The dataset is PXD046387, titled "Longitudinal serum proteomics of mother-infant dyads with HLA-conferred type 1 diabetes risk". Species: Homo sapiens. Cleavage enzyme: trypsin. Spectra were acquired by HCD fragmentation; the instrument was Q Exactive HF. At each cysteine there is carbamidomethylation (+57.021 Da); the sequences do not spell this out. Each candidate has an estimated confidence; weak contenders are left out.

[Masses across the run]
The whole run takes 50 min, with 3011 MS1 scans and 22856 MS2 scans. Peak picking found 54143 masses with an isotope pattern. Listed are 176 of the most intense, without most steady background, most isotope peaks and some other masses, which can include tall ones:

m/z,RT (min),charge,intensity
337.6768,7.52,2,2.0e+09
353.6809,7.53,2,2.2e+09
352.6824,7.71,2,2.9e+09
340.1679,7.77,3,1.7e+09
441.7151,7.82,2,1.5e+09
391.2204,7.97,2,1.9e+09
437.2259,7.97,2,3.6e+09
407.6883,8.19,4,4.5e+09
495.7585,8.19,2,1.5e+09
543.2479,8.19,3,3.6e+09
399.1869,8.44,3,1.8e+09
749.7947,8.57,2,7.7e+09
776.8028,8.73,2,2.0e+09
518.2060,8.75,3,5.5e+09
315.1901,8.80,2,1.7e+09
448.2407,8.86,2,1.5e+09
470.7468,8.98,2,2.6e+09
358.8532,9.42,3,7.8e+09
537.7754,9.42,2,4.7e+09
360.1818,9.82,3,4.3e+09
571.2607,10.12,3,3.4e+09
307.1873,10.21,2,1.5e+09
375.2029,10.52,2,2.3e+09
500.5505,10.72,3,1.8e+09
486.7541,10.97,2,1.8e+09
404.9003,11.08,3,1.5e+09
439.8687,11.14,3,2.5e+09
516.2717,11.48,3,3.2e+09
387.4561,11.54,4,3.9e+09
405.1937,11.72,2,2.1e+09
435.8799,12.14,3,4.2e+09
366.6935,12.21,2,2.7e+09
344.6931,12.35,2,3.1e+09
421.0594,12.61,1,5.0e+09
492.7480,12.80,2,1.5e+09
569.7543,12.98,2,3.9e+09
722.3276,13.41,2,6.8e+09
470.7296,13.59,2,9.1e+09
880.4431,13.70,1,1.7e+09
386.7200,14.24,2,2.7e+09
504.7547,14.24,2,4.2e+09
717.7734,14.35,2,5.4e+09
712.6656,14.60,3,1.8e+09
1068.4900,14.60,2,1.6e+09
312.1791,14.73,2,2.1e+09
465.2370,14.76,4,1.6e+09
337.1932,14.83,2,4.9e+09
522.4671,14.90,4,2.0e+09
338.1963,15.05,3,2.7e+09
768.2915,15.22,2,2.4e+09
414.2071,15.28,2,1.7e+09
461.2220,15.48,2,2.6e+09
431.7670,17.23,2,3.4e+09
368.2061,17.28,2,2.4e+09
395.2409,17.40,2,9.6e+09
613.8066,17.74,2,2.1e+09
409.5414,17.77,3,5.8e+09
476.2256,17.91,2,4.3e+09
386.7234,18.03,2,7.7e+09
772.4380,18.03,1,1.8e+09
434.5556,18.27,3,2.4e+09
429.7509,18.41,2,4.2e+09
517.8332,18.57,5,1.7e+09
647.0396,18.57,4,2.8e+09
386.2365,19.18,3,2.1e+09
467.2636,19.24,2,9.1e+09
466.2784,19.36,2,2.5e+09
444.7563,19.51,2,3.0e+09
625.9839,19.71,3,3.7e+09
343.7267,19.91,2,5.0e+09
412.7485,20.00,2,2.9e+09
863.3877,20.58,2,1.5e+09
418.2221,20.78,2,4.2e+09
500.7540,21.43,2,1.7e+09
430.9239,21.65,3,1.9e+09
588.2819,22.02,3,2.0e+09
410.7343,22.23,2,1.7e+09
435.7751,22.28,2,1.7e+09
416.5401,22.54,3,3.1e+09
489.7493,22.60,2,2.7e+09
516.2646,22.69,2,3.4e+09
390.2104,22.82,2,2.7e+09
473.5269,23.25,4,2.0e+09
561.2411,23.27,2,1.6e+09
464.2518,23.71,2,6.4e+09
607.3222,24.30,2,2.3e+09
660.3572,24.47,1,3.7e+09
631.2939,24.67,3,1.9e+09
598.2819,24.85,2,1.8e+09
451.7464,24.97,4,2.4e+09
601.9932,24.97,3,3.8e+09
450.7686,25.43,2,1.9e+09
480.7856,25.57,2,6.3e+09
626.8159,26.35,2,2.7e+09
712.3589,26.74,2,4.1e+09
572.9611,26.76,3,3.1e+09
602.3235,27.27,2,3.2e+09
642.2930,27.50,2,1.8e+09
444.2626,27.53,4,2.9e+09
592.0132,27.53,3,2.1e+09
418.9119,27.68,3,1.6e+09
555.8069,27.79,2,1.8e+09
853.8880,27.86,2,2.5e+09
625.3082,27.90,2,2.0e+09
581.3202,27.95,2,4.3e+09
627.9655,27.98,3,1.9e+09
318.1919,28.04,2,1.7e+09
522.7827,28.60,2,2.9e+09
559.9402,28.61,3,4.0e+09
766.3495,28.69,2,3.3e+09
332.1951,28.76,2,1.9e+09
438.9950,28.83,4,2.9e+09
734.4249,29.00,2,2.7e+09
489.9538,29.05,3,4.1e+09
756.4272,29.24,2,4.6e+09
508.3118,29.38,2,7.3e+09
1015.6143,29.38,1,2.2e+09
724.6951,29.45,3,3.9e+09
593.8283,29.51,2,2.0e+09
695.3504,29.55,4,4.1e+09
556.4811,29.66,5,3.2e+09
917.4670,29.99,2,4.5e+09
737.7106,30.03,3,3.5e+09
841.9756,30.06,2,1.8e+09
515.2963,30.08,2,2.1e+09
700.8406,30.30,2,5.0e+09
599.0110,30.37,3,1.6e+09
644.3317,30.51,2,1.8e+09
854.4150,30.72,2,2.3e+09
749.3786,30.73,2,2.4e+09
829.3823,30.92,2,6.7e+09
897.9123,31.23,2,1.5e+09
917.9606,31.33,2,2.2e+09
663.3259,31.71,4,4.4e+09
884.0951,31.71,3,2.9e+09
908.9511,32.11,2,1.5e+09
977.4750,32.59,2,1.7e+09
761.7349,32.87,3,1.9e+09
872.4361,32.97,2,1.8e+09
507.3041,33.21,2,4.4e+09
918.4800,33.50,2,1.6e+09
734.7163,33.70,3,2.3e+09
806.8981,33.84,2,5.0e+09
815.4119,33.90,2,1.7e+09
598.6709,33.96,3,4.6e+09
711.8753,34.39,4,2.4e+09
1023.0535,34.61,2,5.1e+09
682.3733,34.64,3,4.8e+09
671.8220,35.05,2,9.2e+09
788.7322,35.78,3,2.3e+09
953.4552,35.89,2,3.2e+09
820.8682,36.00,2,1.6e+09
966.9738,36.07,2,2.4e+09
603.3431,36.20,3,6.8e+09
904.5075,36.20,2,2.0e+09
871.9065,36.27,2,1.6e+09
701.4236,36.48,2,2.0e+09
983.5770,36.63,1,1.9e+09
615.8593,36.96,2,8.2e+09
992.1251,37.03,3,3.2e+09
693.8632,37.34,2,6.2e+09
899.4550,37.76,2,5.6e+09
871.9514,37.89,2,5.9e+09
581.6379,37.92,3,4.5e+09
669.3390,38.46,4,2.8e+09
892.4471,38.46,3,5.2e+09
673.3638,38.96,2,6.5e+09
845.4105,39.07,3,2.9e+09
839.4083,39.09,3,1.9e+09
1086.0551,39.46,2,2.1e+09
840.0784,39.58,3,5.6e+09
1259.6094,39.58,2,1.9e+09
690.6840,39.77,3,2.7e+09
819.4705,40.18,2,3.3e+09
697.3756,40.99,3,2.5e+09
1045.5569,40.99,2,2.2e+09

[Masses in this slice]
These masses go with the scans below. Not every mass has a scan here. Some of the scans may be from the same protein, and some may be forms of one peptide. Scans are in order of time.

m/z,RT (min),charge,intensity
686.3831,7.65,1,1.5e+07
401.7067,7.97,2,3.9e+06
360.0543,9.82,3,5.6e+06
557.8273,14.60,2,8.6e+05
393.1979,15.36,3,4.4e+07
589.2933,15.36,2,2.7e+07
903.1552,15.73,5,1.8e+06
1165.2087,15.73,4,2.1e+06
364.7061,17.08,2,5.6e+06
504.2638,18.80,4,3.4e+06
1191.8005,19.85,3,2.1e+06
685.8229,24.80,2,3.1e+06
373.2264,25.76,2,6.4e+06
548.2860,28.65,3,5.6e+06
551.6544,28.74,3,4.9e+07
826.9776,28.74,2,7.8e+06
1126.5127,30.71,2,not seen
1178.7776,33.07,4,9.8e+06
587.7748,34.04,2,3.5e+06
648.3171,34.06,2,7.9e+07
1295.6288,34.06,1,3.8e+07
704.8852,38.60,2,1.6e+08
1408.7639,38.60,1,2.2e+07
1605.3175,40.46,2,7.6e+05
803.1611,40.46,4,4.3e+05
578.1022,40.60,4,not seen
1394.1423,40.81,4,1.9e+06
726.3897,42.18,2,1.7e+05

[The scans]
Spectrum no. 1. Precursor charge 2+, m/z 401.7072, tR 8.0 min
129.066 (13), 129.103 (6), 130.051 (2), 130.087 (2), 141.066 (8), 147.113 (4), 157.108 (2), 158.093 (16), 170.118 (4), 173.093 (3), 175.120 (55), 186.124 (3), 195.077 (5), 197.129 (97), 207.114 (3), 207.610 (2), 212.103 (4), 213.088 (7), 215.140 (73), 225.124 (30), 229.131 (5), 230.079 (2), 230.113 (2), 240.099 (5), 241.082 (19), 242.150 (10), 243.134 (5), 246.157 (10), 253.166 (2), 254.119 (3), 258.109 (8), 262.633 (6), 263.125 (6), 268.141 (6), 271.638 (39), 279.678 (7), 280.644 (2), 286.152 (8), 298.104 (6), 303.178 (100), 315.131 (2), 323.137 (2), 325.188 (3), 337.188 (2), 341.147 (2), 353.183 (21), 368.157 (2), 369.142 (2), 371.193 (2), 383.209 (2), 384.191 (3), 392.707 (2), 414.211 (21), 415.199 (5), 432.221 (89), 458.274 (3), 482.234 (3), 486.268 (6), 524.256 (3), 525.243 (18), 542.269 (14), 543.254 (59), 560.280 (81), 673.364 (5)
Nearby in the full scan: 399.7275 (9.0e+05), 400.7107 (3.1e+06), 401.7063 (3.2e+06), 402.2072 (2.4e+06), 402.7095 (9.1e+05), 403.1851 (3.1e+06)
Annotated peaks:
175.12 → y1 +R
246.16 → y2 +A
303.18 → y3 +G
432.22 → y4 +E
560.28 → y5 +Q
280.64 → y5++
673.36 → y6 +L
337.19 → y6++
243.13 → b2 +EL
371.19 → b3 +Q
157.11 → y1-H2O
158.09 → y1-NH3
229.13 → y2-NH3
286.15 → y3-NH3
414.21 → y4-H2O
415.20 → y4-NH3
207.61 → y4-H2O++
542.27 → y5-H2O
543.25 → y5-NH3
271.64 → y5-H2O++
225.12 → b2-H2O
353.18 → b3-H2O
215.14 → a2
129.07 → internal GA
230.11 → internal QE-CO
240.10 → internal QE-H2O
242.15 → internal LQ
258.11 → internal QE
315.13 → internal QEG
Top hit: ELQEGAR
Chance of being right: 99%
Lower-ranked matches: -
From: Apolipoprotein A-I (APOA1, P02647)

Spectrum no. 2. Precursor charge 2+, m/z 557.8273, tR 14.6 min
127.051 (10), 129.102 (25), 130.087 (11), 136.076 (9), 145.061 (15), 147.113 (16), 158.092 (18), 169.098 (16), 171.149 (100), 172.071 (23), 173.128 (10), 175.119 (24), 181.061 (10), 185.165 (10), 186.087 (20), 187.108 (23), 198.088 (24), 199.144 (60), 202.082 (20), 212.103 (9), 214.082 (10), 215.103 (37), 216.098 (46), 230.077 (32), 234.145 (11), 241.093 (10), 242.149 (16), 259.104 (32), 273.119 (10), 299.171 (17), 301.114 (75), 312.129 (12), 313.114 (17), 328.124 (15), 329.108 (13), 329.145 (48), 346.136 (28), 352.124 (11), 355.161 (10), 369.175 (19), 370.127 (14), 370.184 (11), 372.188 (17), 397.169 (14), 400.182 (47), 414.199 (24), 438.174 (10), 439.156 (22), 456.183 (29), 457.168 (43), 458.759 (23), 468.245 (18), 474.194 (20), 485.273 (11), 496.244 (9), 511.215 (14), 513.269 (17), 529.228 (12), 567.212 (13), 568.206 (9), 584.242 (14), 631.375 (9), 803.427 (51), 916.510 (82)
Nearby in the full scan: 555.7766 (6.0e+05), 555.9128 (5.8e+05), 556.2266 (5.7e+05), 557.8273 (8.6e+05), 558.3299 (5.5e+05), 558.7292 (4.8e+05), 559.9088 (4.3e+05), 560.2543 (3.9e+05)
Annotated peaks:
147.11 → y1 +K
631.38 → y5
803.43 → y7 +GD
916.51 → y8 +L
458.76 → y8++
199.14 → b2 +VV
129.10 → y1-H2O
130.09 → y1-NH3
171.15 → a2
301.11 → internal GDQ
414.20 → internal LGDQ
485.27 → internal QDLK
Top hit: VVLGDQDLKK
Chance of being right: 90%
Lower-ranked matches: -
From: Factor VII-activating protease (HABP2, Q14520)

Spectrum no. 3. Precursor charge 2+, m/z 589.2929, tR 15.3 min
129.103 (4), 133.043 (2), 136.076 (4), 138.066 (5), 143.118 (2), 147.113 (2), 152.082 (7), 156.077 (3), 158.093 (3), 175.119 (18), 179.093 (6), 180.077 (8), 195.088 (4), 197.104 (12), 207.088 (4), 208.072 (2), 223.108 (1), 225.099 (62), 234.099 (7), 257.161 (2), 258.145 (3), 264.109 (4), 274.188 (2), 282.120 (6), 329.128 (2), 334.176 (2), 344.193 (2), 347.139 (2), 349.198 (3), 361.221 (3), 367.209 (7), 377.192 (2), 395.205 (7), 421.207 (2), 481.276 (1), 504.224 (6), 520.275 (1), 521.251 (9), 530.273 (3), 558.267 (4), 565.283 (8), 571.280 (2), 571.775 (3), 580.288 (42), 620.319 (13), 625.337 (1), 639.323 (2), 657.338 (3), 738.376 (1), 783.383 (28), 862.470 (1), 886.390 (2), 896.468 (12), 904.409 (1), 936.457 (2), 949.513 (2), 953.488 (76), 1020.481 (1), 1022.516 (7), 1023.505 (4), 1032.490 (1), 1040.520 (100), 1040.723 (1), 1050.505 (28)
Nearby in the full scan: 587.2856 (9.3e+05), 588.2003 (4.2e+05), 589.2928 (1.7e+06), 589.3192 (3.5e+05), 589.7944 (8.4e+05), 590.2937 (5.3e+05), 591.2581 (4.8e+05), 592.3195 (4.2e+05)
Annotated peaks:
175.12 → y1 +R
274.19 → y2 +V
361.22 → y3 +S
521.25 → y4 +C
620.32 → y5 +V
783.38 → y6 +Y
896.47 → y7 +L
953.49 → y8 +G
1040.52 → y9 +S
225.10 → b2 +HS
282.12 → b3 +G
395.21 → b4 +L
558.27 → b5 +Y
657.34 → b6 +V
158.09 → y1-NH3
257.16 → y2-NH3
344.19 → y3-NH3
504.22 → y4-NH3
936.46 → y8-NH3
1022.52 → y9-H2O
207.09 → b2-H2O
264.11 → b3-H2O
377.19 → b4-H2O
639.32 → b6-H2O
886.39 → b8-H2O
197.10 → a2
367.21 → a4
530.27 → a5
580.29 → parent-H2O++
258.15 → internal SGL
329.13 → internal VCS-H2O
334.18 → internal GLY
347.14 → internal VCS
421.21 → internal SGLY
133.04 → imm C(cam)
136.08 → imm Y
Top hit: HSGLYVCSVR
Chance of being right: 99%
Lower-ranked matches: -
From: Pregnancy-specific beta-1-glycoprotein 1 (PSG1, P11464) (or a close relative)

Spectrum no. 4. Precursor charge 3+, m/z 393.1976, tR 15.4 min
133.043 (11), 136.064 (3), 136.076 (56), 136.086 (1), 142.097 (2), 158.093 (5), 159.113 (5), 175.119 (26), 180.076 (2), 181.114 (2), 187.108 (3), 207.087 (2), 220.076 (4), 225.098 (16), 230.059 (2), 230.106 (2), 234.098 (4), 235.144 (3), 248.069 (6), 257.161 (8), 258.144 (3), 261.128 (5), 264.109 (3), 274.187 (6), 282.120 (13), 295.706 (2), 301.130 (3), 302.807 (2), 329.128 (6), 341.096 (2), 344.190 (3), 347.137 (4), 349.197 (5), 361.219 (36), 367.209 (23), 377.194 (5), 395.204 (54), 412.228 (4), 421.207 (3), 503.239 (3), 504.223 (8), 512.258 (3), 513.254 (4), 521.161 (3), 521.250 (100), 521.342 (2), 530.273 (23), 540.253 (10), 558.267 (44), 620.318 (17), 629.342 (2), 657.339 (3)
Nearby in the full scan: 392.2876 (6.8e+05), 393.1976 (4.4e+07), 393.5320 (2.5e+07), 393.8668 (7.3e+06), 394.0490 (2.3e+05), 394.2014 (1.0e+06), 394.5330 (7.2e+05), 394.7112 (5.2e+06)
Same neutral mass as scan 3, at another charge and at about the same time. Shared peaks include that scan's b4, b5, b6, y1, y2, y3, y4 and y5.
Annotated peaks:
175.12 → y1 +R
274.19 → y2 +V
361.22 → y3 +S
181.11 → y3++
521.25 → y4 +C
261.13 → y4++
620.32 → y5 +V
225.10 → b2 +HS
282.12 → b3 +G
395.20 → b4 +L
558.27 → b5 +Y
657.34 → b6 +V
158.09 → y1-NH3
257.16 → y2-NH3
344.19 → y3-NH3
503.24 → y4-H2O
504.22 → y4-NH3
207.09 → b2-H2O
264.11 → b3-H2O
377.19 → b4-H2O
540.25 → b5-H2O
367.21 → a4
530.27 → a5
629.34 → a6
159.11 → internal SV-CO
187.11 → internal SV
220.08 → internal CS-CO
230.06 → internal CS-H2O
248.07 → internal CS
258.14 → internal SGL
329.13 → internal VCS-H2O
347.14 → internal VCS
421.21 → internal SGLY
133.04 → imm C(cam)
136.08 → imm Y
Top hit: HSGLYVCSVR
Chance of being right: 99%
Lower-ranked matches: -
From: Pregnancy-specific beta-1-glycoprotein 1 (PSG1, P11464) (or a close relative)

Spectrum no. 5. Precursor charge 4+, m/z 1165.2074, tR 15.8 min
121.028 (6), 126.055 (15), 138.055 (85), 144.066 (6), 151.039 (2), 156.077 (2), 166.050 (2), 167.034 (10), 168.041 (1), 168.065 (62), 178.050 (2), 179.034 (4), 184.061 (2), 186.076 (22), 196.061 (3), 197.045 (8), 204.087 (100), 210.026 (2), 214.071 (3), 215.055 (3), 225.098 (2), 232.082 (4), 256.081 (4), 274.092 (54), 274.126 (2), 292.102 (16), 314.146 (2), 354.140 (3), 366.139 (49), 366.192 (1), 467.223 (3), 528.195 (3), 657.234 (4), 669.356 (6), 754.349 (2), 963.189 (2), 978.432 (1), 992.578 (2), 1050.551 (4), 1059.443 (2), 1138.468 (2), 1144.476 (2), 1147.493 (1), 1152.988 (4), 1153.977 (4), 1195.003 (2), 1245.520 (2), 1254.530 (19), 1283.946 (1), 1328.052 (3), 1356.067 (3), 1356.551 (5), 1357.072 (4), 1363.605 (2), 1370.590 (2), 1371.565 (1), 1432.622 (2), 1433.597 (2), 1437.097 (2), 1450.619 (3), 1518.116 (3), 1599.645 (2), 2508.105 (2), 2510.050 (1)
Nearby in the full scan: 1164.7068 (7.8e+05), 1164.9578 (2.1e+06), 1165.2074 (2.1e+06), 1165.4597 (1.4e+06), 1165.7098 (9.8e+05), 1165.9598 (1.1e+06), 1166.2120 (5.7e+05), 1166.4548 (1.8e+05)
Annotated peaks:
156.08 → y1 +H
314.15 → y3 +AS
225.10 → b2 +SH
354.14 → b3 +E
467.22 → b4 +I
754.35 → b6 +WT
978.43 → b8 +HS
1138.47 → b9 +C
1450.62 → b12 +PQS
1432.62 → b12-H2O
1433.60 → b12-NH3
138.06 → HexNAc fragment oxonium
144.07 → HexNAc fragment oxonium
168.07 → HexNAc-2H2O oxonium
186.08 → HexNAc-H2O oxonium
204.09 → HexNAc oxonium
366.14 → HexHexNAc oxonium
528.20 → Hex2HexNAc oxonium
1152.99 → Y0++
1254.53 → Y1++
1356.07 → Y2++
1437.10 → Y3++
1518.12 → Y4++
Top hit: SHEIWTHSCPQSPGNGTDASH carrying about 2353 Da of N-glycan of unsettled composition
Chance of being right: 90%
Lower-ranked matches: -
From: Sex hormone-binding globulin (SHBG, P04278)

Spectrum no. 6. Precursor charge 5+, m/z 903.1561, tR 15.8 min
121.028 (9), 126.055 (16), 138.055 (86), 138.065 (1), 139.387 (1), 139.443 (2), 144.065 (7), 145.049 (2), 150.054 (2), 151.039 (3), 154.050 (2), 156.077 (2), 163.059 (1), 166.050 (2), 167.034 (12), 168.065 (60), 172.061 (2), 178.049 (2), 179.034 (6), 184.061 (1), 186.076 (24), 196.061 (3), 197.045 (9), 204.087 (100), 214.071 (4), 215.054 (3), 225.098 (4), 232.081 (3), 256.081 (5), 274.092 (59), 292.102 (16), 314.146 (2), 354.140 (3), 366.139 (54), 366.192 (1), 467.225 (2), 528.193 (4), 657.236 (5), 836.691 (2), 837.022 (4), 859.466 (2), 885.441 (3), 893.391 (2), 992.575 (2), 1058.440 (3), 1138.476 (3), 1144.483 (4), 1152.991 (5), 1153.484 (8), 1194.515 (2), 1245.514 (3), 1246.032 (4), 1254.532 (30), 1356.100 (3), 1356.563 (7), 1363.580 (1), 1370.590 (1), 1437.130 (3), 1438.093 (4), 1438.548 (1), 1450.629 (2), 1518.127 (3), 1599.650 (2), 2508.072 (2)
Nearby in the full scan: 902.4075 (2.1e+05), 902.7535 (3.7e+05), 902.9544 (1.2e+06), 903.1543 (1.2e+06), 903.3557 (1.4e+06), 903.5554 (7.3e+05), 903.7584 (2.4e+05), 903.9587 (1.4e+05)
Annotated peaks:
156.08 → y1 +H
314.15 → y3 +AS
225.10 → b2 +SH
354.14 → b3 +E
467.23 → b4 +I
1138.48 → b9
1363.58 → b11 +PQ
1450.63 → b12 +S
138.07 → y1-H2O
138.06 → HexNAc fragment oxonium
144.07 → HexNAc fragment oxonium
168.07 → HexNAc-2H2O oxonium
186.08 → HexNAc-H2O oxonium
204.09 → HexNAc oxonium
274.09 → NeuAc-H2O oxonium
292.10 → NeuAc oxonium
366.14 → HexHexNAc oxonium
528.19 → Hex2HexNAc oxonium
657.24 → HexHexNAcNeuAc oxonium
836.69 → Y1+++
1152.99 → Y0++
1254.53 → Y1++
1518.13 → Y4++
2508.07 → Y1
837.02 → Y1+++ isotope
1153.48 → Y0++ isotope
Top hit: SHEIWTHSCPQSPGN(HexNAc4Hex5NeuAc2)GTDASH with an M+2 precursor
Chance of being right: 90%
Lower-ranked matches: -
From: Sex hormone-binding globulin (SHBG, P04278)

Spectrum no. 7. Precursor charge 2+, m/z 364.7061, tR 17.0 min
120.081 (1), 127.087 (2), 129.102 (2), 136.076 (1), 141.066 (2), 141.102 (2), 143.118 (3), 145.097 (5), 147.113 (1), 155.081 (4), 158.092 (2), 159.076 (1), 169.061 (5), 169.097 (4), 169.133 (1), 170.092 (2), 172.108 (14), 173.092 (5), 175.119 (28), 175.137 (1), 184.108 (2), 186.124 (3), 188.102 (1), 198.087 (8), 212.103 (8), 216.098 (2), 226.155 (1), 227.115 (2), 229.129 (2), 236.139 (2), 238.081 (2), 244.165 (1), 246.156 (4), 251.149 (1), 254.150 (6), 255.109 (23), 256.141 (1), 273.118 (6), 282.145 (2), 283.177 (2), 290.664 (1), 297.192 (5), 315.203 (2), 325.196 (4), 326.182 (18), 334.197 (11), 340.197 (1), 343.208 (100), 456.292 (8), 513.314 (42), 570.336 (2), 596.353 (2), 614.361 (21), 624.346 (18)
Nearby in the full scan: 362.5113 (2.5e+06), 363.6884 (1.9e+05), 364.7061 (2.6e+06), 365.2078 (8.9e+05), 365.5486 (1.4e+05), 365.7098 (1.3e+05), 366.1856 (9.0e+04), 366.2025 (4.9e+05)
Annotated peaks:
175.12 → y1 +R
246.16 → y2 +A
343.21 → y3 +P
456.29 → y4 +L
513.31 → y5 +G
570.34 → y6 +G
159.08 → b2 +AS
216.10 → b3 +G
273.12 → b4 +G
158.09 → y1-NH3
229.13 → y2-NH3
325.20 → y3-H2O
326.18 → y3-NH3
141.07 → b2-H2O
198.09 → b3-H2O
255.11 → b4-H2O
188.10 → a3
141.10 → internal PA-CO
169.10 → internal PA
Top hit: ASGGLPAR
Chance of being right: 45%
Lower-ranked matches: ASGGPLAR - 30%; anything else - 25%
Two adjacent residues could be the other way round.

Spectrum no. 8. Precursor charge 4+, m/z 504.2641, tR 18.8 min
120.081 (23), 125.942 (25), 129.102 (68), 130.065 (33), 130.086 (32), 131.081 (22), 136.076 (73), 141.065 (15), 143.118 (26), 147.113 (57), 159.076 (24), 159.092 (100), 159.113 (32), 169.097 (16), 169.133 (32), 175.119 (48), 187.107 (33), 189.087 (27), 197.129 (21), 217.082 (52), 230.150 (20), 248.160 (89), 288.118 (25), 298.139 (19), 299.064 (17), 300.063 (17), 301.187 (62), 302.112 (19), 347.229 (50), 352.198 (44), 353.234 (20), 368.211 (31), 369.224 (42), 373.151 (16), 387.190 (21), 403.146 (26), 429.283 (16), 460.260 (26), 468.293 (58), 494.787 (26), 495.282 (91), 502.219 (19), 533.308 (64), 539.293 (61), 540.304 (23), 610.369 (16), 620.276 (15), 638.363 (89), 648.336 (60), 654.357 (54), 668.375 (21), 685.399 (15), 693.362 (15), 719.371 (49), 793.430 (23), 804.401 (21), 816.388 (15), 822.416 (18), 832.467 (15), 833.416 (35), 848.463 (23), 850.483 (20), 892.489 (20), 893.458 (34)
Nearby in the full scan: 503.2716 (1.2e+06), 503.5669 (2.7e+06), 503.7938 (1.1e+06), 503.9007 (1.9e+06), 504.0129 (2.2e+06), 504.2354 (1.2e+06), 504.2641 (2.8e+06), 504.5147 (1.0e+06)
Annotated peaks:
147.11 → y1 +K
301.19 → y3 +PG
429.28 → y4 +K
685.40 → y6 +QQ
848.46 → y7 +Y
159.08 → b2 +AS
129.10 → y1-H2O
130.09 → y1-NH3
187.11 → y2-NH3
668.38 → y6-NH3
141.07 → b2-H2O
131.08 → a2
136.08 → imm Y
159.09 → imm W
Top hit: ASQGISSYLAWYQQKPGK with an M+2 precursor
Chance of being right: 90%
Lower-ranked matches: -
From: Immunoglobulin kappa variable 1-8 (IGKV1-8, A0A0C4DH67) (or a close relative)

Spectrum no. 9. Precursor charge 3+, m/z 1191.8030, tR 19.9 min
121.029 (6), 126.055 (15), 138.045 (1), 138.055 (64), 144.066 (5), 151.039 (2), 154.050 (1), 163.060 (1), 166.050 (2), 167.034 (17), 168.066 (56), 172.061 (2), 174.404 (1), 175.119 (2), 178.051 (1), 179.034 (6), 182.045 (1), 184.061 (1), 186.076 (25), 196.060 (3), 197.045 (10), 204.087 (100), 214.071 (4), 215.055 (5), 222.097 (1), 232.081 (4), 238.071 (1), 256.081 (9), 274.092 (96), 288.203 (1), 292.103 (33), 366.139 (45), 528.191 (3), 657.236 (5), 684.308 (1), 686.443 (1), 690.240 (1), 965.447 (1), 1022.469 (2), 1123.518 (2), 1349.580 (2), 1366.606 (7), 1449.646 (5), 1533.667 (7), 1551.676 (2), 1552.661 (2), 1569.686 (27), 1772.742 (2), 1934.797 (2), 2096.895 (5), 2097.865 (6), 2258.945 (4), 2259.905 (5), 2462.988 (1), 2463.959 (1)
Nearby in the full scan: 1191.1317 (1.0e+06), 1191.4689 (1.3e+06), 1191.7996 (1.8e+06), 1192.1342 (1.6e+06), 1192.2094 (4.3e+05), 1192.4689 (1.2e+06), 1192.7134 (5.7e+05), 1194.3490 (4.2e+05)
Annotated peaks:
175.12 → y1 +R
288.20 → y2 +I
965.45 → y7
1022.47 → y8 +G
1123.52 → y9 +T
138.06 → HexNAc fragment oxonium
144.07 → HexNAc fragment oxonium
168.07 → HexNAc-2H2O oxonium
186.08 → HexNAc-H2O oxonium
204.09 → HexNAc oxonium
274.09 → NeuAc-H2O oxonium
292.10 → NeuAc oxonium
366.14 → HexHexNAc oxonium
528.19 → Hex2HexNAc oxonium
657.24 → HexHexNAcNeuAc oxonium
1366.61 → Y0
1569.69 → Y1
1772.74 → Y2
1934.80 → Y3
Top hit: N(HexNAc4Hex5NeuAc2)ETGPYQCEIR with an M+2 precursor
Chance of being right: 90%
Lower-ranked matches: -
From: Pregnancy-specific beta-1-glycoprotein 1 (PSG1, P11464) (or a close relative)

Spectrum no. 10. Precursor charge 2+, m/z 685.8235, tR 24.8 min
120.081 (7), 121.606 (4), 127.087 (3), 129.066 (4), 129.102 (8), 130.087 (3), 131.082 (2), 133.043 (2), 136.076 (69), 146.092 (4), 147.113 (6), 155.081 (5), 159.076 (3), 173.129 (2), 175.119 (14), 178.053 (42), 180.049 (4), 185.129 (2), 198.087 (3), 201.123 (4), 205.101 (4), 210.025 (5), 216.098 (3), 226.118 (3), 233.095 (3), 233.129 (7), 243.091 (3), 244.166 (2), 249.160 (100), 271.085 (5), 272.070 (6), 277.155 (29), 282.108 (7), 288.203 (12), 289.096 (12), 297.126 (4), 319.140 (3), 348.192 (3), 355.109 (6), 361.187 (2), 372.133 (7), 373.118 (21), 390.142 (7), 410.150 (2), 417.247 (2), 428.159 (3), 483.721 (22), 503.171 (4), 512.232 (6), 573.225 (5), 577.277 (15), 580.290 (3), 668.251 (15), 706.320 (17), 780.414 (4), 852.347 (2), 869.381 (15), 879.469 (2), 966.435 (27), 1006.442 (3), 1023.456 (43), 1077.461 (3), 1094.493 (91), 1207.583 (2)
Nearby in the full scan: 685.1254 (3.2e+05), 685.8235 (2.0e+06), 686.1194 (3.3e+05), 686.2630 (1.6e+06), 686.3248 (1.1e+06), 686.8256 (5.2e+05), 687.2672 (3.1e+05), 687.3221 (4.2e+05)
Annotated peaks:
175.12 → y1 +R
288.20 → y2 +I
417.25 → y3 +E
577.28 → y4 +C
706.32 → y5 +E
869.38 → y6 +Y
966.44 → y7 +P
483.72 → y7++
1023.46 → y8 +G
512.23 → y8++
1094.49 → y9 +A
1207.58 → y10 +I
277.16 → b2 +YI
348.19 → b3 +A
1077.46 → y9-NH3
249.16 → a2
127.09 → internal GP-CO
129.07 → internal AG
155.08 → internal GP
185.13 → internal IA
226.12 → internal AGP
133.04 → imm C(cam)
136.08 → imm Y
Top hit: YIAGPYECEIR
Chance of being right: 99%
Lower-ranked matches: -
From: Pregnancy-specific beta-1-glycoprotein 4 (PSG4, Q00888) (or a close relative)

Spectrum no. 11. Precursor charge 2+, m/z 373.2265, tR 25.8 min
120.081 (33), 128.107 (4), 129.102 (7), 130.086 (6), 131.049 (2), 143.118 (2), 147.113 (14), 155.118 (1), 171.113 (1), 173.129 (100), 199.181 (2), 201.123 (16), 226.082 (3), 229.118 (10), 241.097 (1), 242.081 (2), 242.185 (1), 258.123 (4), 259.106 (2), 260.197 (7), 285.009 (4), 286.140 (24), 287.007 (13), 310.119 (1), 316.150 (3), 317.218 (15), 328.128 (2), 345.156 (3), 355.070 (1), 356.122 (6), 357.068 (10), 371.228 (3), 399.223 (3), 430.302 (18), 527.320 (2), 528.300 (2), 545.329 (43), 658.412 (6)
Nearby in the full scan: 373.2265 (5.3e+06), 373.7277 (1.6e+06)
Annotated peaks:
147.11 → y1 +K
260.20 → y2 +L
317.22 → y3 +G
430.30 → y4 +L
545.33 → y5 +D
658.41 → y6 +L
201.12 → b2 +SL
316.15 → b3 +D
129.10 → y1-H2O
130.09 → y1-NH3
242.19 → y2-H2O
527.32 → y5-H2O
528.30 → y5-NH3
173.13 → a2
143.12 → internal LG-CO
171.11 → internal LG
229.12 → internal LD
286.14 → internal DLG
399.22 → internal LDLG
Top hit: SLDLGLK
Chance of being right: 99%
Lower-ranked matches: -
From: Sex hormone-binding globulin (SHBG, P04278)

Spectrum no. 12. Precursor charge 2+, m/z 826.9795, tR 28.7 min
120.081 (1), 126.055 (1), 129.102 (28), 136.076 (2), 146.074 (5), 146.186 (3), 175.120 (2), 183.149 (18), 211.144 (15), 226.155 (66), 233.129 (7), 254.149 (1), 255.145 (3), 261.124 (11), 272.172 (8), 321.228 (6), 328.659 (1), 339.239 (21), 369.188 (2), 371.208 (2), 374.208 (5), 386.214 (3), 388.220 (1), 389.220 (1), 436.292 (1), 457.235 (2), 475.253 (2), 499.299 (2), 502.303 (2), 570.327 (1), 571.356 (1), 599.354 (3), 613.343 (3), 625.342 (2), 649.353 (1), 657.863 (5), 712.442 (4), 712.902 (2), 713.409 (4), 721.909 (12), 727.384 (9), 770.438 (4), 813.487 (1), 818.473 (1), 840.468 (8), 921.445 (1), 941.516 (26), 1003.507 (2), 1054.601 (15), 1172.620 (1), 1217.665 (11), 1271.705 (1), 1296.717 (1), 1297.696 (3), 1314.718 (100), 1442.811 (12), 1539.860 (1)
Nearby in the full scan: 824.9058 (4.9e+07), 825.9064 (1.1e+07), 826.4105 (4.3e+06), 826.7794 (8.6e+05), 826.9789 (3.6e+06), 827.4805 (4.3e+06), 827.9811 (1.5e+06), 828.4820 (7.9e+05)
Annotated peaks:
175.12 → y1 +R
272.17 → y2 +P
386.21 → y3 +N
499.30 → y4 +L
613.34 → y5 +N
727.38 → y6 +N
840.47 → y7 +I
941.52 → y8 +T
1054.60 → y9 +I
1217.67 → y10 +Y
1314.72 → y11 +P
657.86 → y11++
1442.81 → y12 +K
721.91 → y12++
1539.86 → y13 +P
770.44 → y13++
211.14 → b2 +LP
339.24 → b3 +K
436.29 → b4 +P
599.35 → b5 +Y
712.44 → b6 +I
813.49 → b7 +T
255.15 → y2-NH3
369.19 → y3-NH3
1296.72 → y11-H2O
1297.70 → y11-NH3
649.35 → y11-NH3++
712.90 → y12-H2O++
321.23 → b3-H2O
183.15 → a2
571.36 → a5
226.16 → internal PK
233.13 → internal PY-CO
261.12 → internal PY
374.21 → internal PYI
389.22 → internal KPY
475.25 → internal PYIT
502.30 → internal KPYI
136.08 → imm Y
Top hit: LPKPYITINNLNPR
Chance of being right: 99%
Lower-ranked matches: -
From: Pregnancy-specific beta-1-glycoprotein 1 (PSG1, P11464) (or a close relative)

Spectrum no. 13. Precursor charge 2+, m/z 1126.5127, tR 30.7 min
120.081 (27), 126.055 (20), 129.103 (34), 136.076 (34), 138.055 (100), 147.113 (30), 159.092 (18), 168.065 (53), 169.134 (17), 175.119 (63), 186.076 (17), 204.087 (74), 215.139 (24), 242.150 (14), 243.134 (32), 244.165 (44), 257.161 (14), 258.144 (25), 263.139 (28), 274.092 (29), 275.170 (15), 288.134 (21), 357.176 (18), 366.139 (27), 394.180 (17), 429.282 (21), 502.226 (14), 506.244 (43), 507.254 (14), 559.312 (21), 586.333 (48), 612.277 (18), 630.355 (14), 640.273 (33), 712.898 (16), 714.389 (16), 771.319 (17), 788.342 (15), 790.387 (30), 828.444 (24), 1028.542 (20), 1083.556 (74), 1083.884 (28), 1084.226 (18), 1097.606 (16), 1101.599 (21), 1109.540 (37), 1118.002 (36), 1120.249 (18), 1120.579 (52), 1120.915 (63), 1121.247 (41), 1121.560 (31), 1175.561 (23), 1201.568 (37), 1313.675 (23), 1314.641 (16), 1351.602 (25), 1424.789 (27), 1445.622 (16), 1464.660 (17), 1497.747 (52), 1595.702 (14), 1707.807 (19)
Annotated peaks:
147.11 → y1 +K
275.17 → y2 +Q
559.31 → y5 +GNL
630.36 → y6 +A
790.39 → y7 +C
1121.56 → y10 +SMI
1351.60 → y12 +DD
1464.66 → y13 +I
1595.70 → y14 +M
242.15 → b2 +QL
788.34 → b6
129.10 → y1-H2O
257.16 → y2-H2O
258.14 → y2-NH3
502.23 → b4-H2O
640.27 → b5-NH3
771.32 → b6-NH3
1445.62 → b12-NH3
1118.00 → parent-NH3++
136.08 → imm Y
Top hit: QLYDHMIDDSMICAGNLQK
Chance of being right: 99%
Lower-ranked matches: -
From: Factor VII-activating protease (HABP2, Q14520)

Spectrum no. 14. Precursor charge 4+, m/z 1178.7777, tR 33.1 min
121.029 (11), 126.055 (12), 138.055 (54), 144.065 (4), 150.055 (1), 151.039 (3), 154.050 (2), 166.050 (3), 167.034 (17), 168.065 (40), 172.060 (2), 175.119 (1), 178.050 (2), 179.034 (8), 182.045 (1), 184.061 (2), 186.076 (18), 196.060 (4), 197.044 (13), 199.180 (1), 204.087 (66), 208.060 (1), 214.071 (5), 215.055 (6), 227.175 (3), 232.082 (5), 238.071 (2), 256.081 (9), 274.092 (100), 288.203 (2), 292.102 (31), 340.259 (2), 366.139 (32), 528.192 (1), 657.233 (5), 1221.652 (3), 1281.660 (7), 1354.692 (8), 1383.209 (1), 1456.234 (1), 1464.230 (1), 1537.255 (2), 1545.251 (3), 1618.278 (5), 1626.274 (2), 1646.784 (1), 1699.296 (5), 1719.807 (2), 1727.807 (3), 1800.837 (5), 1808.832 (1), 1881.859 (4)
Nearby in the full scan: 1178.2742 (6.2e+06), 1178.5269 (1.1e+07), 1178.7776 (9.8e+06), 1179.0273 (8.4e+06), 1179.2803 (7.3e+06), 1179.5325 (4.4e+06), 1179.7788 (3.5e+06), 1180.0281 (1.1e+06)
Annotated peaks:
175.12 → y1 +R
288.20 → y2 +I
227.18 → b2 +IL
340.26 → b3 +I
199.18 → a2
138.06 → HexNAc fragment oxonium
144.07 → HexNAc fragment oxonium
168.07 → HexNAc-2H2O oxonium
186.08 → HexNAc-H2O oxonium
204.09 → HexNAc oxonium
274.09 → NeuAc-H2O oxonium
292.10 → NeuAc oxonium
366.14 → HexHexNAc oxonium
528.19 → Hex2HexNAc oxonium
657.23 → HexHexNAcNeuAc oxonium
1281.66 → Y1++
1354.69 → Y1+Fuc++
1383.21 → Y2++
1456.23 → Y2+Fuc++
1464.23 → Y3++
1545.25 → Y4++
1626.27 → Y5++
Top hit: ILILPSVTRN(HexNAc4Hex5Fuc1NeuAc2)ETGPYQCEIR with an M+2 precursor
Chance of being right: 90%
Lower-ranked matches: -
From: Pregnancy-specific beta-1-glycoprotein 1 (PSG1, P11464) (or a close relative)

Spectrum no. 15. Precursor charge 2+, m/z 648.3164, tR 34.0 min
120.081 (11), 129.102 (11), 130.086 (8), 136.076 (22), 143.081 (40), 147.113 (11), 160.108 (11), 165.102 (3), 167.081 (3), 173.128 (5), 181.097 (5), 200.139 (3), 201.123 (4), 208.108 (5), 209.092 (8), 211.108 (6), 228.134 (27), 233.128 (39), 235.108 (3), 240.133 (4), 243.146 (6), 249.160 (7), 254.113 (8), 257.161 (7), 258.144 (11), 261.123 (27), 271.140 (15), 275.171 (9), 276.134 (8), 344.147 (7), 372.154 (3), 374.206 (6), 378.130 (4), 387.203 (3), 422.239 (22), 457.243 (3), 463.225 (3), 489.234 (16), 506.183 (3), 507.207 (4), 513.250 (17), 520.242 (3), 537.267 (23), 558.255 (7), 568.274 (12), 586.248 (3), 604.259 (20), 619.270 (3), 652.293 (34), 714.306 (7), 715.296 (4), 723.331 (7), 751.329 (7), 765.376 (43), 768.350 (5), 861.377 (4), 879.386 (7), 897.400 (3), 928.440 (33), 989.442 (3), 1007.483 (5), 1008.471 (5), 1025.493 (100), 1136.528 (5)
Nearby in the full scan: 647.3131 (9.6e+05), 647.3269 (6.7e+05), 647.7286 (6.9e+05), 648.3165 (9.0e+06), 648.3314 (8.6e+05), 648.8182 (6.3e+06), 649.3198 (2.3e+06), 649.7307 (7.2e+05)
Annotated peaks:
147.11 → y1 +K
275.17 → y2 +Q
422.24 → y3 +F
537.27 → y4 +D
652.29 → y5 +D
765.38 → y6 +L
928.44 → y7 +Y
1025.49 → y8 +P
513.25 → y8++
143.08 → b1 +(carb)-V
271.14 → b2 +Q
129.10 → y1-H2O
130.09 → y1-NH3
257.16 → y2-H2O
258.14 → y2-NH3
520.24 → y4-NH3
1007.48 → y8-H2O
1008.47 → y8-NH3
1136.53 → y9-NH3
568.27 → y9-H2O++
254.11 → b2-NH3
243.15 → a2
233.13 → internal PY-CO
261.12 → internal PY
276.13 → internal FQ
344.15 → internal LDD
374.21 → internal PYL
378.13 → internal DDF
489.23 → internal PYLD
507.21 → internal YLDD
604.26 → internal PYLDD
751.33 → internal PYLDDF
120.08 → imm F
136.08 → imm Y
Top hit: (carb)-VQPYLDDFQK
Chance of being right: 85%
Lower-ranked matches: anything else - 15%
From: Apolipoprotein A-I (APOA1, P02647)

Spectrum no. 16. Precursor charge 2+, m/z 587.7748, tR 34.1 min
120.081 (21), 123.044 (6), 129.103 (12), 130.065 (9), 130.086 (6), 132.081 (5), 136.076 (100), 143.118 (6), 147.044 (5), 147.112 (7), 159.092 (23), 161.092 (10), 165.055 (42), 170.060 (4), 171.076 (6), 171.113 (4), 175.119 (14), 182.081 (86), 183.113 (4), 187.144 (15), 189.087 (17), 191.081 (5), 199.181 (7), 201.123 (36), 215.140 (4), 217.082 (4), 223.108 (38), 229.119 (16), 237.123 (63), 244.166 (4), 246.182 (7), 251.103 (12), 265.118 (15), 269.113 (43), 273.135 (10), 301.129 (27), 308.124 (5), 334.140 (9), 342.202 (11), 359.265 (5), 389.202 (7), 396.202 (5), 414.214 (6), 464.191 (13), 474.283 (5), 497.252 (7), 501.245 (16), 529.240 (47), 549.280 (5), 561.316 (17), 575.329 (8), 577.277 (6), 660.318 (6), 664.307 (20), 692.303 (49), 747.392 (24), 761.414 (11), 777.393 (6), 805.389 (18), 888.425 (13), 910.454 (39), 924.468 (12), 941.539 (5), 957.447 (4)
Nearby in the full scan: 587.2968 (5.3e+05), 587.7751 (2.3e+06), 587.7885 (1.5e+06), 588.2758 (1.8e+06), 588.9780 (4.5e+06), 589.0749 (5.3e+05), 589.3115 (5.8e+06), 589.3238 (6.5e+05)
Annotated peaks:
182.08 → y1 +Y
269.11 → y2 +S
229.12 → b2 +DL
529.24 → b4 +YH
692.30 → b5 +Y
805.39 → b6 +I
251.10 → y2-H2O
888.43 → b7-H2O
201.12 → a2
501.25 → a4
664.31 → a5
777.39 → a6
414.21 → internal LYH
464.19 → internal YHY
577.28 → internal LYHY
136.08 → imm Y
Top hit: DLYHYITSY
Chance of being right: 99%
Lower-ranked matches: -
From: Pregnancy-specific beta-1-glycoprotein 1 (PSG1, P11464) (or a close relative)

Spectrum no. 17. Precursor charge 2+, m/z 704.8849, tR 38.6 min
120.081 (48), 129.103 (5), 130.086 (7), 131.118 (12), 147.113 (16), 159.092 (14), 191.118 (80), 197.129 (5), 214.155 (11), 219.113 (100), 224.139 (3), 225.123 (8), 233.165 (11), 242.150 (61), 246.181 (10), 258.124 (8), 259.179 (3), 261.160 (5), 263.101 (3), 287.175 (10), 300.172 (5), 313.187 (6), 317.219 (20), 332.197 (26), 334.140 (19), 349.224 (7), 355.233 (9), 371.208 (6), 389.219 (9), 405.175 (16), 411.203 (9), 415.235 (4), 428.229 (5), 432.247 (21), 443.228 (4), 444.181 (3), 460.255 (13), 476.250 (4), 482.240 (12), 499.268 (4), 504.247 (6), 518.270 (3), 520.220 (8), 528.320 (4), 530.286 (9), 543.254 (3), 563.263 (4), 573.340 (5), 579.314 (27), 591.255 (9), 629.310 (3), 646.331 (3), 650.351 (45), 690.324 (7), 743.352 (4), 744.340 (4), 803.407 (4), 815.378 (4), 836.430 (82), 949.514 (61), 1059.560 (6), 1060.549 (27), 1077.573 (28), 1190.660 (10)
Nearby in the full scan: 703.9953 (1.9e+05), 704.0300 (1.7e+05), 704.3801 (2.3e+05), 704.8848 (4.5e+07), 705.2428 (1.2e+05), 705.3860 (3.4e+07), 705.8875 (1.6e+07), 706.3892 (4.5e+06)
Annotated peaks:
147.11 → y1 +K
246.18 → y2 +V
317.22 → y3 +A
432.25 → y4 +D
579.31 → y5 +F
650.35 → y6 +A
836.43 → y7 +W
949.51 → y8 +L
1077.57 → y9 +Q
1190.66 → y10 +I
219.11 → b2 +AF
332.20 → b3 +I
460.26 → b4 +Q
573.34 → b5 +L
129.10 → y1-H2O
130.09 → y1-NH3
1059.56 → y9-H2O
1060.55 → y9-NH3
530.29 → y9-H2O++
443.23 → b4-NH3
191.12 → a2
214.16 → internal IQ-CO
233.17 → internal FI-CO
242.15 → internal IQ
258.12 → internal WA
261.16 → internal FI
263.10 → internal FD
300.17 → internal LW
334.14 → internal AFD
355.23 → internal IQL
371.21 → internal LWA
389.22 → internal FIQ
405.18 → internal AFDA
428.23 → internal QLW
499.27 → internal QLWA
520.22 → internal WAFD
120.08 → imm F
159.09 → imm W
Top hit: AFIQLWAFDAVK
Chance of being right: 99%
Lower-ranked matches: -
From: Protein AMBP (AMBP, P02760)

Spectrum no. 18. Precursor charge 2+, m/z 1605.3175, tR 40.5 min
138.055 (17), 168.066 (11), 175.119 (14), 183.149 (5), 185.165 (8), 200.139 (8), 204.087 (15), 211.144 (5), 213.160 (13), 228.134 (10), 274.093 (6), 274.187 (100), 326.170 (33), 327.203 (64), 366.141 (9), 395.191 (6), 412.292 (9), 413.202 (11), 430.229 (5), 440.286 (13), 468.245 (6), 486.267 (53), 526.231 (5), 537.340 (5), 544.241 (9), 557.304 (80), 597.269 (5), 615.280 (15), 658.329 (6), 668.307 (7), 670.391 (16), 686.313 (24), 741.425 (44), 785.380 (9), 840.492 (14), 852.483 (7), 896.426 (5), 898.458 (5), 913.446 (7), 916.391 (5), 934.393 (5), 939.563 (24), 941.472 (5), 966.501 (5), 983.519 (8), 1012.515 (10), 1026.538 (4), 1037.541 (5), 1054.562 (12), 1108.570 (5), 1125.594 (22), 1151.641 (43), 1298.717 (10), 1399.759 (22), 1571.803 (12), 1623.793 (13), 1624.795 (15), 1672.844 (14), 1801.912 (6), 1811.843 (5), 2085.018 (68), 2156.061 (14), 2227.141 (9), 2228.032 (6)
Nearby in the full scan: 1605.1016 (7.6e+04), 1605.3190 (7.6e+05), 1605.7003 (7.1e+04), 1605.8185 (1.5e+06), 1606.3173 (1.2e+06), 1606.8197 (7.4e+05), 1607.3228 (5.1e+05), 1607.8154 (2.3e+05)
Annotated peaks:
175.12 → y1 +R
274.19 → y2 +V
486.27 → y4 +PD
557.30 → y5 +A
670.39 → y6 +I
741.43 → y7 +A
840.49 → y8 +V
939.56 → y9 +V
1151.64 → y11 +PD
1298.72 → y12 +F
1399.76 → y13 +T
1571.80 → y15 +GD
1672.84 → y16 +T
1801.91 → y17 +E
2085.02 → y19 +PW
213.16 → b2 +VI
327.20 → b3 +N
440.29 → b4 +L
537.34 → b5 +P
852.48 → b8 +LDS
983.52 → b9 +M
1054.56 → b10 +A
1125.59 → b11 +A
966.50 → b9-NH3
1037.54 → b10-NH3
1108.57 → b11-NH3
185.17 → a2
412.29 → a4
183.15 → internal LP-CO
200.14 → internal IN-CO
211.14 → internal LP
228.13 → internal IN
326.17 → internal PLD
413.20 → internal PLDS
544.24 → internal PLDSM
615.28 → internal PLDSMA
Top hit: VINLPLDSMAAPWETGDTFPDVVAIAPDVR
Chance of being right: 99%
Lower-ranked matches: -
From: N-acetylmuramoyl-L-alanine amidase (PGLYRP2, Q96PD5)

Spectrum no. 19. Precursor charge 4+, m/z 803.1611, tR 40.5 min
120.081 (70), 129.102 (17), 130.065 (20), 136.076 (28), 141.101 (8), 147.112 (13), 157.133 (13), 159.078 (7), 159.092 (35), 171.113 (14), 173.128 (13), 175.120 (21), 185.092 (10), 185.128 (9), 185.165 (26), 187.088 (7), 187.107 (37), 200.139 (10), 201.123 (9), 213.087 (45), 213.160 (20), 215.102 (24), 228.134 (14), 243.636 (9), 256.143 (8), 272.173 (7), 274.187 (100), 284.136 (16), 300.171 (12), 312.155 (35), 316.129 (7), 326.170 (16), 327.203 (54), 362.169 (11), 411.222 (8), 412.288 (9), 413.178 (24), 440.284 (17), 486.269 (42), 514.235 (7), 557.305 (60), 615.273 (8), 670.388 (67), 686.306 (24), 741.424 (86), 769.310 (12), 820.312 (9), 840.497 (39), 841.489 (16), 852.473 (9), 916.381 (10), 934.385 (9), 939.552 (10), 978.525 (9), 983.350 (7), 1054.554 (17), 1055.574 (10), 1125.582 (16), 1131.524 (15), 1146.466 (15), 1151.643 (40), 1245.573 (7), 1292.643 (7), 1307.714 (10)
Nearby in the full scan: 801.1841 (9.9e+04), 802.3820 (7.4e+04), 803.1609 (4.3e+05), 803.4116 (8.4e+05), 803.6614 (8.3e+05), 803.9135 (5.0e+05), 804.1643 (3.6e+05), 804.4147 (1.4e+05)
Same neutral mass as scan 18, at another charge and at about the same time. Shared peaks include scan 18's y2, y4, y5, y6, y7, y8, y9 and y11.
Annotated peaks:
175.12 → y1 +R
274.19 → y2 +V
486.27 → y4 +PD
243.64 → y4++
557.31 → y5 +A
670.39 → y6 +I
741.42 → y7 +A
840.50 → y8 +V
939.55 → y9 +V
1151.64 → y11 +PD
213.16 → b2 +VI
327.20 → b3 +N
440.28 → b4 +L
852.47 → b8
1054.55 → b10 +MA
1125.58 → b11 +A
185.17 → a2
412.29 → a4
157.13 → internal AI-CO
159.08 → internal TG
171.11 → internal VA
185.09 → internal PD-CO
185.13 → internal AI
187.11 → internal DV-CO
200.14 → internal IN-CO
213.09 → internal PD
215.10 → internal DV
228.13 → internal IN
312.16 → internal PDV
316.13 → internal WE
326.17 → internal PLD
411.22 → internal PDVV
413.18 → internal PWE
120.08 → imm F
159.09 → imm W
Top hit: VINLPLDSMAAPWETGDTFPDVVAIAPDVR
Chance of being right: 99%
Lower-ranked matches: -
From: N-acetylmuramoyl-L-alanine amidase (PGLYRP2, Q96PD5)

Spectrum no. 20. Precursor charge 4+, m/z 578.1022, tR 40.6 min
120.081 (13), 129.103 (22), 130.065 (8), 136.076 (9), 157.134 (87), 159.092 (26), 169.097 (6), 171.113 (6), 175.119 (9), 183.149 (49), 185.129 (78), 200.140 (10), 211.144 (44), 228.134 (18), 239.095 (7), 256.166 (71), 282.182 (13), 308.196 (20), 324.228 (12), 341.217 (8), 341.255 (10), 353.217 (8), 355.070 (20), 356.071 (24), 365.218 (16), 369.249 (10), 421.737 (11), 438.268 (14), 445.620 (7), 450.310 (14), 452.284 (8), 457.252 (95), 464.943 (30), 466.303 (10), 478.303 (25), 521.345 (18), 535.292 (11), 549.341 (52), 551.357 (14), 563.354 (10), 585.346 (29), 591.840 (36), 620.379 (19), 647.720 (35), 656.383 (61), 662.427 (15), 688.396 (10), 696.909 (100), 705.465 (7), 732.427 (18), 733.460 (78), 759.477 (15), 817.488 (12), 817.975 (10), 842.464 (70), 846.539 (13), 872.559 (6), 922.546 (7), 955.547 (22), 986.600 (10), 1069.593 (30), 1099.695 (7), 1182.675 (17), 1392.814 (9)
Annotated peaks:
175.12 → y1 +R
457.25 → y4 +PQG
585.35 → y5 +K
656.38 → y6 +A
842.46 → y7 +W
421.74 → y7++
955.55 → y8 +L
1069.59 → y9 +N
1182.68 → y10 +L
591.84 → y10++
1392.81 → y12 +PL
696.91 → y12++
464.94 → y12+++
732.43 → y13++ +A
817.49 → y15++ +GL
922.55 → y17++ +PL
647.72 → y18+++ +P
185.13 → b2 +AL
256.17 → b3 +A
369.25 → b4 +L
466.30 → b5 +P
563.35 → b6 +P
733.46 → b8 +LG
846.54 → b9 +L
688.40 → y12-NH3++
157.13 → a2
341.26 → a4
705.47 → a8
169.10 → internal AP
171.11 → internal LG
183.15 → internal LP-CO
200.14 → internal AK
211.14 → internal LP
228.13 → internal LN
282.18 → internal ALP
308.20 → internal LPP
324.23 → internal PLL
341.22 → internal LLN
365.22 → internal PPLG
438.27 → internal PLLN
452.28 → internal PLGLA
478.30 → internal PPLGL
549.34 → internal PPLGLA
551.36 → internal PLLNL
159.09 → imm W
Top hit: ALALPPLGLAPLLNLWAKPQGR
Chance of being right: 99%
Lower-ranked matches: -
From: Sex hormone-binding globulin (SHBG, P04278)

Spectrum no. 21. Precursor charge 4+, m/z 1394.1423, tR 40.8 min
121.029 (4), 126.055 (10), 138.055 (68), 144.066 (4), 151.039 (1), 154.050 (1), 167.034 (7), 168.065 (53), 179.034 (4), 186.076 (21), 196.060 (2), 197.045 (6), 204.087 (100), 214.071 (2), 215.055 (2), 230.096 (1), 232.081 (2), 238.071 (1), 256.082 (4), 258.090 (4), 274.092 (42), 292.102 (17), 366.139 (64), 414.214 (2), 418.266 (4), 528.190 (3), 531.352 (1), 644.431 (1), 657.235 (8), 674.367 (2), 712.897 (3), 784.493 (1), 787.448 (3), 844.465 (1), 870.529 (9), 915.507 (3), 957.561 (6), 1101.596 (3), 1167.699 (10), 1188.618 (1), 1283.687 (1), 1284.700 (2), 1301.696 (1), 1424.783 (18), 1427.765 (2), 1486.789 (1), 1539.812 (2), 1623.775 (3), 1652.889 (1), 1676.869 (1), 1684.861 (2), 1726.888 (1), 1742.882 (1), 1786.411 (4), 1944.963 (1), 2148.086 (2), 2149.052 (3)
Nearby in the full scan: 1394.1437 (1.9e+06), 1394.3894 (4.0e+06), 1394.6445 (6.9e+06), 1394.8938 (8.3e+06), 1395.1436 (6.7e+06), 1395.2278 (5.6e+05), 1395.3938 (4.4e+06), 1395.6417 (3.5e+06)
Annotated peaks:
418.27 → y4
531.35 → y5 +L
644.43 → y6 +L
870.53 → y8 +PE
957.56 → y9 +S
1167.70 → y11 +PL
1424.78 → y13 +PC
712.90 → y13++
1539.81 → y14 +D
1652.89 → y15 +L
414.21 → b3 +LYH
674.37 → b5 +FL
787.45 → b6 +L
844.47 → b7 +G
915.51 → b8 +A
1101.60 → b9 +W
1188.62 → b10 +S
1301.70 → b11 +L
1486.79 → b13 +NA
1944.96 → b17
1283.69 → b11-H2O
138.06 → HexNAc fragment oxonium
144.07 → HexNAc fragment oxonium
168.07 → HexNAc-2H2O oxonium
186.08 → HexNAc-H2O oxonium
204.09 → HexNAc oxonium
274.09 → NeuAc-H2O oxonium
292.10 → NeuAc oxonium
366.14 → HexHexNAc oxonium
528.19 → Hex2HexNAc oxonium
657.24 → HexHexNAcNeuAc oxonium
1684.86 → Y0++
1786.41 → Y1++
230.10 → internal PC-CO
258.09 → internal PC
1284.70 → b11-H2O isotope
Top hit: LYHFLLGAWSLN(HexNAc4Hex5NeuAc2)ATELDPCPLSPELLGLTK
Chance of being right: 90%
Lower-ranked matches: -
From: N-acetylmuramoyl-L-alanine amidase (PGLYRP2, Q96PD5)

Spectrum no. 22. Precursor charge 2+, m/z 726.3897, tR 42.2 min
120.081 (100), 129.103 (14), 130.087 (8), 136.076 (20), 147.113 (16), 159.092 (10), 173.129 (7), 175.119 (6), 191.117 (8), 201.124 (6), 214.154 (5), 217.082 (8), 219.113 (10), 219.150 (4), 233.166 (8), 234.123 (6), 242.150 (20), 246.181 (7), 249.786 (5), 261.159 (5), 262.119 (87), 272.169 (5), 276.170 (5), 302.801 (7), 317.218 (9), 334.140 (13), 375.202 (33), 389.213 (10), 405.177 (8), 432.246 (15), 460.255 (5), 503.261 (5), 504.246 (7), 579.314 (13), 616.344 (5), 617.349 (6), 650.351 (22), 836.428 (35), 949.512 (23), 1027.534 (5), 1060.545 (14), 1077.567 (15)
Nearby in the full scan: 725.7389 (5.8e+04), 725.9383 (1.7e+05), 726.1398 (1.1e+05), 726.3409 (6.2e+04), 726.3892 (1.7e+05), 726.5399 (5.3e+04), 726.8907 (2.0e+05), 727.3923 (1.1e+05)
Compared with scan 17, the neutral mass is about 43.01 Da heavier. Shared peaks include that scan's y2, y3, y4, y5, y6, y7, y8 and y9. Moved by the same mass: scan 17's b2 to 262.12, b3 to 375.20, b4 to 503.26, b5 to 616.34.
Annotated peaks:
147.11 → y1 +K
246.18 → y2 +V
317.22 → y3 +A
432.25 → y4 +D
579.31 → y5 +F
650.35 → y6 +A
836.43 → y7 +W
949.51 → y8 +L
1077.57 → y9 +Q
262.12 → b2 +(carb)-AF
375.20 → b3 +I
503.26 → b4 +Q
616.34 → b5 +L
129.10 → y1-H2O
130.09 → y1-NH3
1060.55 → y9-NH3
234.12 → a2
191.12 → internal AF-CO
214.15 → internal IQ-CO
219.11 → internal AF
233.17 → internal FI-CO
242.15 → internal IQ
261.16 → internal FI
334.14 → internal AFD
405.18 → internal AFDA
120.08 → imm F
159.09 → imm W
Top hit: (carb)-AFIQLWAFDAVK
Chance of being right: 85%
Lower-ranked matches: anything else - 15%
From: Protein AMBP (AMBP, P02760)

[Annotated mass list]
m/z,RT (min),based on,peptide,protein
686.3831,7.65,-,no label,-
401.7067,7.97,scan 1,ELQEGAR,APOA1
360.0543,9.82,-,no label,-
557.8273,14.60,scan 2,VVLGDQDLKK,HABP2
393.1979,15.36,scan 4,HSGLYVCSVR,PSG1 (or a close relative)
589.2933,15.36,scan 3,HSGLYVCSVR,PSG1 (or a close relative)
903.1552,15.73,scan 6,SHEIWTHSCPQSPGN(HexNAc4Hex5NeuAc2)GTDASH with an M+2 precursor,SHBG
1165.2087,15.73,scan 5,"SHEIWTHSCPQSPGNGTDASH with an N-glycan of about 2353 Da, composition not settled",SHBG
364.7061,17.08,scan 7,ASGGLPAR (only a guess),-
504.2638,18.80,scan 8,ASQGISSYLAWYQQKPGK with an M+2 precursor,IGKV1-8 (or a close relative)
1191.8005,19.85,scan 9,N(HexNAc4Hex5NeuAc2)ETGPYQCEIR with an M+2 precursor,PSG1 (or a close relative)
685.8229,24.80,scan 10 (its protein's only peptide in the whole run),YIAGPYECEIR,PSG4 (or a close relative) (rests on one peptide)
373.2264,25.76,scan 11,SLDLGLK,SHBG
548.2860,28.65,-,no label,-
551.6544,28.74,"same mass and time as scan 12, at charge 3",LPKPYITINNLNPR,PSG1 (or a close relative)
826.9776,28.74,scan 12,LPKPYITINNLNPR,PSG1 (or a close relative)
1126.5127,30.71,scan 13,QLYDHMIDDSMICAGNLQK,HABP2
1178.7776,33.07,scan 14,ILILPSVTRN(HexNAc4Hex5Fuc1NeuAc2)ETGPYQCEIR with an M+2 precursor,PSG1 (or a close relative)
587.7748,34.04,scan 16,DLYHYITSY,PSG1 (or a close relative)
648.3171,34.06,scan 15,(carb)-VQPYLDDFQK,APOA1
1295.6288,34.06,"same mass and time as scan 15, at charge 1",(carb)-VQPYLDDFQK,APOA1
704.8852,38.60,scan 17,AFIQLWAFDAVK,AMBP
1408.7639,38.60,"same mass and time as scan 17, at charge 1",AFIQLWAFDAVK,AMBP
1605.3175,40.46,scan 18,VINLPLDSMAAPWETGDTFPDVVAIAPDVR,PGLYRP2
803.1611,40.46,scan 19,VINLPLDSMAAPWETGDTFPDVVAIAPDVR,PGLYRP2
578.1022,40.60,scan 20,ALALPPLGLAPLLNLWAKPQGR,SHBG
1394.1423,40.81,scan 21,LYHFLLGAWSLN(HexNAc4Hex5NeuAc2)ATELDPCPLSPELLGLTK,PGLYRP2
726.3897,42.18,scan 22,(carb)-AFIQLWAFDAVK,AMBP

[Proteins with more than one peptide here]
- Scans 1 and 15: 2 peptides of Apolipoprotein A-I (APOA1, P02647). These scans cover residues 121-130 and 149-155 of its 267 residues.
- Scans 2 and 13: 2 peptides of Factor VII-activating protease (HABP2, Q14520). These scans cover residues 373-382 and 481-499 of its 560 residues.
- Scans 3, 4, 9, 12, 14 and 16: 5 peptides of Pregnancy-specific beta-1-glycoprotein 1 (PSG1, P11464). These scans cover residues 74-82, 239-252, 294-313 and 388-397 of its 419 residues. Each could also come from a close relative.
- Scans 5, 6, 11 and 20: 3 peptides of Sex hormone-binding globulin (SHBG, P04278). These scans cover residues 251-257, 325-346 and 382-402 of its 402 residues.
- Scans 18, 19 and 21: 2 peptides of N-acetylmuramoyl-L-alanine amidase (PGLYRP2, Q96PD5). These scans cover residues 66-95 and 137-166 of its 576 residues.